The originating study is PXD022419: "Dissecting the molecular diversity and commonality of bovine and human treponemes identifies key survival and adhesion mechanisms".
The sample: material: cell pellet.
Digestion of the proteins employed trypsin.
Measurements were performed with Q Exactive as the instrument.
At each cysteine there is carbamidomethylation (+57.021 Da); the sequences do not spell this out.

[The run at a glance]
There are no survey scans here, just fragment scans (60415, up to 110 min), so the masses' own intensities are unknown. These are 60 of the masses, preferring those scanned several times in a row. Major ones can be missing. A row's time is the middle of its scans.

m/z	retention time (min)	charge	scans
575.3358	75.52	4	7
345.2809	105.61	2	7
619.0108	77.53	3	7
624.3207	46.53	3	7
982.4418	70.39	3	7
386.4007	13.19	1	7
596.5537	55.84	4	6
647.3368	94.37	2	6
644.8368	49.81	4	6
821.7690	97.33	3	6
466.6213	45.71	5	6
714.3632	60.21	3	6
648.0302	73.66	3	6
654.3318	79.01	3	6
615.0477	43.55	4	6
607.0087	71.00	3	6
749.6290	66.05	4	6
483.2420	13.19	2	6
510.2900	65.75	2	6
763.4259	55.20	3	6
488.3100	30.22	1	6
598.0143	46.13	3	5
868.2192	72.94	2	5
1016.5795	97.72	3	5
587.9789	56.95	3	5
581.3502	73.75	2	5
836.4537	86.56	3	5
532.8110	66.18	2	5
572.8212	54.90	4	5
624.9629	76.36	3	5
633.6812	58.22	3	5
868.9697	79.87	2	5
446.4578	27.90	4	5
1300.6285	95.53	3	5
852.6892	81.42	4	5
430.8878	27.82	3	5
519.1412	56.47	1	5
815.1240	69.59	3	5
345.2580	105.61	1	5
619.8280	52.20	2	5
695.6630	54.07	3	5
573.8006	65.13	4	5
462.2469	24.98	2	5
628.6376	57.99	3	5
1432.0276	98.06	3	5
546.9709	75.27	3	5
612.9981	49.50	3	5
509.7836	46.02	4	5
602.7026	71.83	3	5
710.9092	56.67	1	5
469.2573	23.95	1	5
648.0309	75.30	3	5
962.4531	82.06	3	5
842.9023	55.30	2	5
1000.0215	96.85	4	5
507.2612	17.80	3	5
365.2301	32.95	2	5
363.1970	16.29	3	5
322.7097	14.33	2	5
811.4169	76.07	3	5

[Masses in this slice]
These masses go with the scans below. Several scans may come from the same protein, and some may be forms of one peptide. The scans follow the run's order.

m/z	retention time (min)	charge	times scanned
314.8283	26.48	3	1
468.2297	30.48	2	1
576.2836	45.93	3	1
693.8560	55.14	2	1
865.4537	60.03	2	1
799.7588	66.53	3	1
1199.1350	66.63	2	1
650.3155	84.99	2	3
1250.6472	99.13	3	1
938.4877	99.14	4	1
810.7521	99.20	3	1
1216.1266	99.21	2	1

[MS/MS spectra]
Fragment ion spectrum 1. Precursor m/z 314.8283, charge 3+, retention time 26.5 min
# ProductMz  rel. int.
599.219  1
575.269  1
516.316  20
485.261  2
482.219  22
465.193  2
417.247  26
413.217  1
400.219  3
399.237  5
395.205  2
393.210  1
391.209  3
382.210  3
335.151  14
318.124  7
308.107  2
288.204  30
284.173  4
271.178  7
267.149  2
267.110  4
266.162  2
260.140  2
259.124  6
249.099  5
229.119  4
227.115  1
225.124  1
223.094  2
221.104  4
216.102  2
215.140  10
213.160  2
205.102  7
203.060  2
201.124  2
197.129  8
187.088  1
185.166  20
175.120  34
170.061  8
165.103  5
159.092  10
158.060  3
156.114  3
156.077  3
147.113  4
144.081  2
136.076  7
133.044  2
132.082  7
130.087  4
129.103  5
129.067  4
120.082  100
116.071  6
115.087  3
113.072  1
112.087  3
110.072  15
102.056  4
Fragment ions: 147.11 = y(1) +K | 284.17 = y(2) +H | 413.22 = y(3) +E | 129.10 = y(1)-H2O | 130.09 = y(1)-NH3 | 266.16 = y(2)-H2O | 267.15 = y(2)-NH3 | 395.21 = y(3)-H2O | 260.14 = a(2) | 102.06 = imm(E) | 110.07 = imm(H) | 159.09 = imm(W)
Interpretation: TWEIEHK
ID confidence: 0.85
From: Glutamyl-tRNA(Gln) amidotransferase subunit A (gatA, A0A0B7GXQ5, Treponema phagedenis)

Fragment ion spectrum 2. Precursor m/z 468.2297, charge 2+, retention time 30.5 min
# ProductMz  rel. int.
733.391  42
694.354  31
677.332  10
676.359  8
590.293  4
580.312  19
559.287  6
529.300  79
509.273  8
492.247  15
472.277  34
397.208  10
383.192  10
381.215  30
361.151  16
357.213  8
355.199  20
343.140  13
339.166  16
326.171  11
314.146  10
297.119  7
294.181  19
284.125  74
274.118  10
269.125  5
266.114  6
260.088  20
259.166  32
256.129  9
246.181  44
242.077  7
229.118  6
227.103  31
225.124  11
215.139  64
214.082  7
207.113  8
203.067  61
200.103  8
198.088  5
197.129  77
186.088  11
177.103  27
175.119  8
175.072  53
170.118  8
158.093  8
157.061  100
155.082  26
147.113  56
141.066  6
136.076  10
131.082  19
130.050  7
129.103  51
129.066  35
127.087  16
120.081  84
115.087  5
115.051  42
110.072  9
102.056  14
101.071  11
Fragment ions: 147.11 = y(1) +K | 246.18 = y(2) +V | 472.28 = y(4) +PE | 529.30 = y(5) +G | 733.39 = y(7) +GF | 203.07 = b(2) +SD | 260.09 = b(3) +G | 129.10 = y(1)-H2O | 357.21 = y(3)-H2O | 242.08 = b(3)-H2O | 175.07 = a(2) | 266.11 = int. GPE-H2O | 284.13 = int. GPE | 326.17 = int. PEV | 383.19 = int. GPEV | 102.06 = imm(E) | 120.08 = imm(F)
Interpretation: SDGFGPEVK
ID confidence: 0.99
From: Glutamyl-tRNA(Gln) amidotransferase subunit A (gatA, A0A0B7GXQ5, Treponema phagedenis)
Probably mixed in: EINAQSFK, 2+, precursor 468.75. Ions: 294.18 = y(2) | 381.22 = y(3) | 509.27 = y(4) | 580.31 = y(5) | 694.35 = y(6)

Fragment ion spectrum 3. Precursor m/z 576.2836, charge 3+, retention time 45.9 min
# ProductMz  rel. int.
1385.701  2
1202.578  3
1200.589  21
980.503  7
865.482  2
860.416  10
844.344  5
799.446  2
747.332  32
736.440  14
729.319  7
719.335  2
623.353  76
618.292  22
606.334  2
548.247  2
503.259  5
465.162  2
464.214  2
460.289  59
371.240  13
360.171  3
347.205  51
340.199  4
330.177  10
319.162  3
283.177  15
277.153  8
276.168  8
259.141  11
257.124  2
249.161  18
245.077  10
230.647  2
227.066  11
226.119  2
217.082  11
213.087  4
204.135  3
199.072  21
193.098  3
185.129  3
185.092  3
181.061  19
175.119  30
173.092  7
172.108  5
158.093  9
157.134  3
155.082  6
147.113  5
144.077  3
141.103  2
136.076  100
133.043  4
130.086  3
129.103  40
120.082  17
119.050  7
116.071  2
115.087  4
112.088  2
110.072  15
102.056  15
Fragment ions: 175.12 = y(1) +R | 276.17 = y(2) +T | 347.21 = y(3) +A | 460.29 = y(4) +I | 230.65 = y(4)^2+ | 623.35 = y(5) +Y | 736.44 = y(6) +L | 865.48 = y(7) +E | 980.50 = y(8) +D | 1200.59 = y(10) +GY | 1385.70 = y(12) +GK | 245.08 = b(2) +ED | 747.33 = b(7) | 158.09 = y(1)-NH3 | 259.14 = y(2)-NH3 | 330.18 = y(3)-NH3 | 227.07 = b(2)-H2O | 729.32 = b(7)-H2O | 844.34 = b(8)-H2O | 102.06 = a(1) | 217.08 = a(2) | 719.34 = a(7) | 155.08 = int. PG | 157.13 = int. IA-CO | 173.09 = int. AT | 185.09 = int. DP-CO | 185.13 = int. IA | 213.09 = int. DP | 249.16 = int. LY-CO | 277.15 = int. LY | 283.18 = int. PGK | 340.20 = int. PGKG | 464.21 = int. KGYD | 465.16 = int. GYDE | 503.26 = int. PGKGY | 618.29 = int. PGKGYD | 112.09 = imm(R-NH3) | 136.08 = imm(Y)
Interpretation: EDPGKGYDELYIATR
ID confidence: 0.99
From: Glutamyl-tRNA(Gln) amidotransferase subunit A (gatA, A0A0B7GXQ5, Treponema phagedenis)

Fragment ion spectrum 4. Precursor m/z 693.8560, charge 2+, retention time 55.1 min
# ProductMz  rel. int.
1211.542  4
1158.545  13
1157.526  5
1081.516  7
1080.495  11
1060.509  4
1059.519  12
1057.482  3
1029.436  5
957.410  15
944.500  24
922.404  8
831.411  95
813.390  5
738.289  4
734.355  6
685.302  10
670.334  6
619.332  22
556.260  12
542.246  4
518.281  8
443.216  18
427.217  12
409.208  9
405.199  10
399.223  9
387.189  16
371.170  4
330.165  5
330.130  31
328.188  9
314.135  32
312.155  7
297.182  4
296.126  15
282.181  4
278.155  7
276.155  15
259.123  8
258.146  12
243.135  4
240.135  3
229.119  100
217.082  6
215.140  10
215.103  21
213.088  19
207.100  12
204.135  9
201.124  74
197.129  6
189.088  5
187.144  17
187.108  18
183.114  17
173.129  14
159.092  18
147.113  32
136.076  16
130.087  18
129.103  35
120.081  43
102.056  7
Fragment ions: 147.11 = y(1) +K | 276.16 = y(2) +E | 405.20 = y(3) +E | 518.28 = y(4) +L | 619.33 = y(5) +T | 734.36 = y(6) +D | 831.41 = y(7) +P | 944.50 = y(8) +L | 1059.52 = y(9) +D | 229.12 = b(2) +ID | 328.19 = b(3) +V | 443.22 = b(4) +D | 129.10 = y(1)-H2O | 130.09 = y(1)-NH3 | 258.15 = y(2)-H2O | 387.19 = y(3)-H2O | 813.39 = y(7)-H2O | 201.12 = a(2) | 187.11 = int. DV-CO | 187.14 = int. TL-CO | 189.09 = int. DT-CO | 197.13 = int. TL-H2O | 213.09 = int. PD | 215.10 = int. DV | 215.14 = int. TL | 217.08 = int. DT | 243.14 = int. LE | 296.13 = int. PDT-H2O | 312.16 = int. DTL-H2O | 314.14 = int. PDT | 330.13 = int. DVD | 330.17 = int. DTL | 427.22 = int. LPDT | 556.26 = int. PDTLE | 685.30 = int. PDTLEE | 102.06 = imm(E)
Interpretation: IDVDLPDTLEEK
ID confidence: 0.99
From: Dentilisin complex subunit PrcB (prcB, A0A0B7GWB1, Treponema phagedenis)

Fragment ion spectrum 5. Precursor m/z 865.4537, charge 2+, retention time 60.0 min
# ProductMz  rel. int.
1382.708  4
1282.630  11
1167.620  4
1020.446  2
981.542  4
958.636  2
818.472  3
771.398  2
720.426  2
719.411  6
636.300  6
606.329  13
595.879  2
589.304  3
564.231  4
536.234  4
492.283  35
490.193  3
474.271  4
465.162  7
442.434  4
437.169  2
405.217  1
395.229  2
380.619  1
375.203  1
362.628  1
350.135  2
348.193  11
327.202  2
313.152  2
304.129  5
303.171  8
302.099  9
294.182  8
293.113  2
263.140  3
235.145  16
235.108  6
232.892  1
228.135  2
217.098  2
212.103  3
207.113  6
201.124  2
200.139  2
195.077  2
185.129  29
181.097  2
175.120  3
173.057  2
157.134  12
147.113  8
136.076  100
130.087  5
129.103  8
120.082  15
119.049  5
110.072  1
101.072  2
Fragment ions: no assignments
Interpretation: no peptide assigned

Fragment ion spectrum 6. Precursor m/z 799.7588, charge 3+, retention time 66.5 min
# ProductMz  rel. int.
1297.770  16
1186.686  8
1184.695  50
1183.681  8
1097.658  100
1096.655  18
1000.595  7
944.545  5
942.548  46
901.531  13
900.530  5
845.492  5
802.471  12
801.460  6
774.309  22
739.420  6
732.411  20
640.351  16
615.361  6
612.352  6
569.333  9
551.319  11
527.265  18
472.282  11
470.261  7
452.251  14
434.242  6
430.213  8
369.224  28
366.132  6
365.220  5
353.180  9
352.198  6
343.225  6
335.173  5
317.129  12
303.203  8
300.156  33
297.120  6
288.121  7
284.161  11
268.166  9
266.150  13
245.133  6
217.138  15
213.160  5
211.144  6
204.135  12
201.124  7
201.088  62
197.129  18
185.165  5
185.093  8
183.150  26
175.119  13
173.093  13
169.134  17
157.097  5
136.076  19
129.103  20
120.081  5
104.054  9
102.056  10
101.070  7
Fragment ions: 204.14 = y(2) +GK | 303.20 = y(3) +V | 732.41 = y(7) | 845.49 = y(8) +I | 942.55 = y(9) +P | 197.13 = b(2) +VP | 284.16 = b(3) +S | 470.26 = b(5) +VS | 569.33 = b(6) +V | 129.10 = y(1)-H2O | 266.15 = b(3)-H2O | 365.22 = b(4)-H2O | 452.25 = b(5)-H2O | 551.32 = b(6)-H2O | 169.13 = a(2) | 268.17 = int. GLP | 317.13 = int. GMQ | 430.21 = int. IGMQ | 527.27 = int. PIGMQ | 640.35 = int. PIGMQI | 101.07 = imm(Q) | 102.06 = imm(E) | 104.05 = imm(M)
Interpretation: VPSVSVPSGMTENGLPIGMQIVGK
ID confidence: 0.90
From: Glutamyl-tRNA(Gln) amidotransferase subunit A (gatA, A0A0B7GXQ5, Treponema phagedenis)

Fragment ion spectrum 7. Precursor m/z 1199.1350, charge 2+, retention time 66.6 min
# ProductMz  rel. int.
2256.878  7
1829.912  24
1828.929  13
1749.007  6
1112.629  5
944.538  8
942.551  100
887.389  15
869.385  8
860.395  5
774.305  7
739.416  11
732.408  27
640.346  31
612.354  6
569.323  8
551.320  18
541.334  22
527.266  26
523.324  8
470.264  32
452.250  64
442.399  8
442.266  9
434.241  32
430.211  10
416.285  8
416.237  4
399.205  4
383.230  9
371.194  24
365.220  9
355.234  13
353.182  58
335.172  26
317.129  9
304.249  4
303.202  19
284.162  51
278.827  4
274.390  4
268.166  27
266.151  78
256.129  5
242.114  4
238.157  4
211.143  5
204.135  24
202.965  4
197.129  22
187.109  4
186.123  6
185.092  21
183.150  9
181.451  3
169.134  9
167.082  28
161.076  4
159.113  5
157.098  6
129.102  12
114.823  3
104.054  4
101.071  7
Same neutral mass as scan 6, at another charge and at about the same time. The peaks in common include that scan's b(2), b(3), b(5), b(6), y(2), y(3), y(7) and y(9).
Fragment ions: 204.14 = y(2) +GK | 303.20 = y(3) +V | 416.29 = y(4) +I | 732.41 = y(7) +GMQ | 942.55 = y(9) +PI | 1112.63 = y(11) +GL | 1828.93 = y(18) | 197.13 = b(2) +VP | 284.16 = b(3) +S | 383.23 = b(4) +V | 470.26 = b(5) +S | 569.32 = b(6) +V | 129.10 = y(1)-H2O | 186.12 = y(2)-H2O | 187.11 = y(2)-NH3 | 266.15 = b(3)-H2O | 365.22 = b(4)-H2O | 452.25 = b(5)-H2O | 551.32 = b(6)-H2O | 169.13 = a(2) | 355.23 = a(4) | 442.27 = a(5) | 541.33 = a(6) | 157.10 = int. VG | 167.08 = int. PS-H2O | 183.15 = int. LP-CO | 185.09 = int. PS | 211.14 = int. LP | 242.11 = int. PSG | 268.17 = int. GLP | 317.13 = int. GMQ | 371.19 = int. PSVS | 399.21 = int. PIGM | 430.21 = int. IGMQ | 527.27 = int. PIGMQ | 640.35 = int. PIGMQI | 101.07 = imm(Q) | 104.05 = imm(M)
Interpretation: VPSVSVPSGMTENGLPIGMQIVGK
ID confidence: 0.90
From: Glutamyl-tRNA(Gln) amidotransferase subunit A (gatA, A0A0B7GXQ5, Treponema phagedenis)

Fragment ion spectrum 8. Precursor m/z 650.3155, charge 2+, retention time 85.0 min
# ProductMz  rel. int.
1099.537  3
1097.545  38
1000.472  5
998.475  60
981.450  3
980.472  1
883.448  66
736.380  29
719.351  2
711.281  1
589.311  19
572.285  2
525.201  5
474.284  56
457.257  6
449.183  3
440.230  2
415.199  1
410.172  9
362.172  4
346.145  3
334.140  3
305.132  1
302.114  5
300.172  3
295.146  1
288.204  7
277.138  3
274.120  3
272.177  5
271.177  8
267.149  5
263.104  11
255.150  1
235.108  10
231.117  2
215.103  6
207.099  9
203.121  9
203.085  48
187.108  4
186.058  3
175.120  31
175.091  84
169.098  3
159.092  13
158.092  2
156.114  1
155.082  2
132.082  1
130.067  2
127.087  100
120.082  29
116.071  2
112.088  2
Fragment ions: 175.12 = y(1) +R | 288.20 = y(2) +L | 474.28 = y(3) +W | 589.31 = y(4) +D | 736.38 = y(5) +F | 883.45 = y(6) +F | 998.48 = y(7) +D | 1097.55 = y(8) +V | 203.09 = b(2) +AM | 158.09 = y(1)-NH3 | 271.18 = y(2)-NH3 | 457.26 = y(3)-NH3 | 572.29 = y(4)-NH3 | 719.35 = y(5)-NH3 | 980.47 = y(7)-H2O | 981.45 = y(7)-NH3 | 175.09 = a(2) | 187.11 = int. VD-CO | 203.12 = int. MV-CO | 215.10 = int. VD | 231.12 = int. MV | 235.11 = int. DF-CO | 263.10 = int. DF | 267.15 = int. FF-CO | 272.18 = int. WL-CO | 274.12 = int. DW-CO | 295.15 = int. FF | 300.17 = int. WL | 302.11 = int. DW | 346.15 = int. MVD | 362.17 = int. VDF | 410.17 = int. DFF | 415.20 = int. DWL | 449.18 = int. FDW | 525.20 = int. DFFD | 112.09 = imm(R-NH3) | 120.08 = imm(F) | 159.09 = imm(W)
Interpretation: AMVDFFDWLR
ID confidence: 0.99
From: Glutamyl-tRNA(Gln) amidotransferase subunit A (gatA, A0A0B7GXQ5, Treponema phagedenis)

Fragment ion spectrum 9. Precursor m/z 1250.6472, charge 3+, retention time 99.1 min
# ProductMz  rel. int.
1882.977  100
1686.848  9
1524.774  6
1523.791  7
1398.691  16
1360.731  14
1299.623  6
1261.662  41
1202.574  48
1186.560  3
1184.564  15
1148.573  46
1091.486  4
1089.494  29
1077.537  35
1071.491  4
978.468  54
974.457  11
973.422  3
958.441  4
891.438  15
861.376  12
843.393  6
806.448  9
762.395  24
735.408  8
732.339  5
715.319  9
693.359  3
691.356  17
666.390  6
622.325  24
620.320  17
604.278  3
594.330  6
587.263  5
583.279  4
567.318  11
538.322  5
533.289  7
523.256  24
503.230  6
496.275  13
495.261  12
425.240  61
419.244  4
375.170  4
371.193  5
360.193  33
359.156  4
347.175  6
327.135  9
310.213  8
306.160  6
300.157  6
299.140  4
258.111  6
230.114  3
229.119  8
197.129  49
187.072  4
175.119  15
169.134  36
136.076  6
Fragment ions: 175.12 = y(1) +R | 306.16 = y(2) +M | 419.24 = y(3) +L | 533.29 = y(4) +N | 620.32 = y(5) +S | 691.36 = y(6) +A | 762.40 = y(7) +A | 891.44 = y(8) +E | 978.47 = y(9) +S | 1077.54 = y(10) +V | 1148.57 = y(11) +A | 1261.66 = y(12) +I | 1360.73 = y(13) +V | 1523.79 = y(14) +Y | 1686.85 = y(15) +Y | 1882.98 = y(17) +PV | 375.17 = b(4) | 503.23 = b(5) +Q | 604.28 = b(6) +T | 732.34 = b(7) +Q | 861.38 = b(8) +E | 974.46 = b(9) +I | 1089.49 = b(10) +D | 1202.57 = b(11) +L | 1299.62 = b(12) +P | 1398.69 = b(13) +V | 622.33 = y(12)-H2O^2+ | 715.32 = b(7)-NH3 | 1071.49 = b(10)-H2O | 1184.56 = b(11)-H2O | 347.18 = a(4) | 169.13 = int. PV-CO | 187.07 = int. DA | 197.13 = int. PV | 229.12 = int. ID | 230.11 = int. QT | 258.11 = int. QE | 299.14 = int. YY-CO | 300.16 = int. LDA | 310.21 = int. LPV | 327.14 = int. YY | 359.16 = int. TQE | 360.19 = int. PVY | 371.19 = int. QEI | 425.24 = int. DLPV | 496.28 = int. PVLDA | 523.26 = int. PVYY | 567.32 = int. PVLDAA | 735.41 = int. PVYYVI | 136.08 = imm(Y)
Interpretation: MSGVQTQEIDLPVLDAAVPVYYVIAVSEAASNLMR
ID confidence: 0.99
From: Glutamyl-tRNA(Gln) amidotransferase subunit A (gatA, A0A0B7GXQ5, Treponema phagedenis)

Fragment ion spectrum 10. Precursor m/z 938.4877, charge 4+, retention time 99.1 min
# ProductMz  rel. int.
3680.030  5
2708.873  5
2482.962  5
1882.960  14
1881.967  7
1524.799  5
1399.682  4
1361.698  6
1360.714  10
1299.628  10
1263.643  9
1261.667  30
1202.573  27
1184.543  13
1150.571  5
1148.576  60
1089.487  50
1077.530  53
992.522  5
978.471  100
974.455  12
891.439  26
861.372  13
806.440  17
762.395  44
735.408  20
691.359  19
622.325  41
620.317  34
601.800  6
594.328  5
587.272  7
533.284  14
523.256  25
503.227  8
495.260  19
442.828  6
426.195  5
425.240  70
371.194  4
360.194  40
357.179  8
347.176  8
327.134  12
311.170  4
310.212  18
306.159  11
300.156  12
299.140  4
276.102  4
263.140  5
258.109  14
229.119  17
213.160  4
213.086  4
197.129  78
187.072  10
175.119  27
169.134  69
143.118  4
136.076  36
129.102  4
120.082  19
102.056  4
Fragment ions: 175.12 = y(1) +R | 306.16 = y(2) +M | 533.28 = y(4) +NL | 620.32 = y(5) +S | 691.36 = y(6) +A | 762.40 = y(7) +A | 891.44 = y(8) +E | 978.47 = y(9) +S | 1077.53 = y(10) +V | 1148.58 = y(11) +A | 1261.67 = y(12) +I | 1360.71 = y(13) +V | 1882.96 = y(17) | 276.10 = b(3) +MSG | 503.23 = b(5) +VQ | 861.37 = b(8) +TQE | 974.46 = b(9) +I | 1089.49 = b(10) +D | 1202.57 = b(11) +L | 1299.63 = b(12) +P | 622.33 = y(12)-H2O^2+ | 1184.54 = b(11)-H2O | 169.13 = int. PV-CO | 187.07 = int. DA | 197.13 = int. PV | 213.16 = int. VL | 229.12 = int. ID | 258.11 = int. QE | 263.14 = int. VY | 299.14 = int. YY-CO | 300.16 = int. LDA | 310.21 = int. LPV | 327.13 = int. YY | 357.18 = int. DAAV | 360.19 = int. PVY | 371.19 = int. QEI | 425.24 = int. DLPV | 523.26 = int. PVYY | 735.41 = int. PVYYVI | 102.06 = imm(E) | 136.08 = imm(Y)
Interpretation: MSGVQTQEIDLPVLDAAVPVYYVIAVSEAASNLMR picked at isotope +1
ID confidence: 0.99
From: Glutamyl-tRNA(Gln) amidotransferase subunit A (gatA, A0A0B7GXQ5, Treponema phagedenis)

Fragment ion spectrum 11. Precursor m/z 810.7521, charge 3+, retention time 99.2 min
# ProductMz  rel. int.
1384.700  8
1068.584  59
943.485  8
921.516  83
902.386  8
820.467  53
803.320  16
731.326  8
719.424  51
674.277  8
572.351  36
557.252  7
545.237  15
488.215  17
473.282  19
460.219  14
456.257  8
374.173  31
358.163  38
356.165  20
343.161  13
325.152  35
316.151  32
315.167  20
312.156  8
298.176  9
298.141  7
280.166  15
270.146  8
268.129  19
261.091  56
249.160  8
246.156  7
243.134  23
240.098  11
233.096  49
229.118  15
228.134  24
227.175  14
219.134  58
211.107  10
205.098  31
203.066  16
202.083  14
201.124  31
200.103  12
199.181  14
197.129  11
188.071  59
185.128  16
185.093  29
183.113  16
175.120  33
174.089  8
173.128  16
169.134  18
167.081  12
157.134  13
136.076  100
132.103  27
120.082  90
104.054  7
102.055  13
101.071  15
Fragment ions: 175.12 = y(1) +R | 246.16 = y(2) +A | 473.28 = y(4) +NL | 572.35 = y(5) +V | 719.42 = y(6) +F | 820.47 = y(7) +T | 921.52 = y(8) +T | 1068.58 = y(9) +F | 228.13 = b(2) +IN | 343.16 = b(3) +D | 456.26 = y(4)-NH3 | 211.11 = b(2)-NH3 | 325.15 = b(3)-H2O | 315.17 = a(3) | 157.13 = int. LA-CO | 169.13 = int. PV-CO | 173.13 = int. VT-CO | 183.11 = int. VT-H2O | 185.13 = int. LA | 197.13 = int. PV | 201.12 = int. VT | 203.07 = int. SD | 229.12 = int. DL | 233.10 = int. TM | 280.17 = int. PVT-H2O | 298.14 = int. LSD-H2O | 298.18 = int. PVT | 312.16 = int. DPV | 316.15 = int. LSD | 104.05 = imm(M) | 120.08 = imm(F) | 136.08 = imm(Y)
Interpretation: INDPVTMYLSDLFTTFVNLAR
ID confidence: 0.99
From: Glutamyl-tRNA(Gln) amidotransferase subunit A (gatA, A0A0B7GXQ5, Treponema phagedenis)

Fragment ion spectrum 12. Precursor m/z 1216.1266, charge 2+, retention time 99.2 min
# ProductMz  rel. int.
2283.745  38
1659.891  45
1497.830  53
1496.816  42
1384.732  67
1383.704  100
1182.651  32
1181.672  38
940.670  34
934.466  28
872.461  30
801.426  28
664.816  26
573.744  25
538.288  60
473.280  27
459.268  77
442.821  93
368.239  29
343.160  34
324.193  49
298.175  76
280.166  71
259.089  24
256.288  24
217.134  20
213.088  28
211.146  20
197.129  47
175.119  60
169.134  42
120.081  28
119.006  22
Fragment ions: 175.12 = y(1) +R | 473.28 = y(4) +NLA | 1181.67 = y(10) | 1383.70 = y(12) +SD | 1496.82 = y(13) +L | 1659.89 = y(14) +Y | 343.16 = b(3) +IND | 280.17 = int. PVT-H2O | 298.18 = int. PVT | 120.08 = imm(F) | 1497.83 = y(13) 13C
Interpretation: INDPVTMYLSDLFTTFVNLAR picked at isotope +1
ID confidence: 0.90
From: Glutamyl-tRNA(Gln) amidotransferase subunit A (gatA, A0A0B7GXQ5, Treponema phagedenis)

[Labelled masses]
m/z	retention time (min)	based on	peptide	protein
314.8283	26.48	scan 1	TWEIEHK	gatA
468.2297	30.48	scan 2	SDGFGPEVK	gatA
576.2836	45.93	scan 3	EDPGKGYDELYIATR	gatA
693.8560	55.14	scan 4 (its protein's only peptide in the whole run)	IDVDLPDTLEEK	prcB (rests on one peptide)
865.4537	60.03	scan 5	unassigned	-
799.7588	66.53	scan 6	VPSVSVPSGMTENGLPIGMQIVGK	gatA
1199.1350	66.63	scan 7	VPSVSVPSGMTENGLPIGMQIVGK	gatA
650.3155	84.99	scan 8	AMVDFFDWLR	gatA
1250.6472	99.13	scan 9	MSGVQTQEIDLPVLDAAVPVYYVIAVSEAASNLMR	gatA
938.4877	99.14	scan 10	MSGVQTQEIDLPVLDAAVPVYYVIAVSEAASNLMR picked at isotope +1	gatA
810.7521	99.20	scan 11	INDPVTMYLSDLFTTFVNLAR	gatA
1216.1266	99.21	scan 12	INDPVTMYLSDLFTTFVNLAR picked at isotope +1	gatA

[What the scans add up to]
- Scans 1, 2, 3, 6, 7, 8, 9, 10, 11 and 12: 7 peptides of Glutamyl-tRNA(Gln) amidotransferase subunit A (gatA, A0A0B7GXQ5, Treponema phagedenis). These scans cover residues 286-330, 340-363, 422-466 and 479-485 of its 485 residues.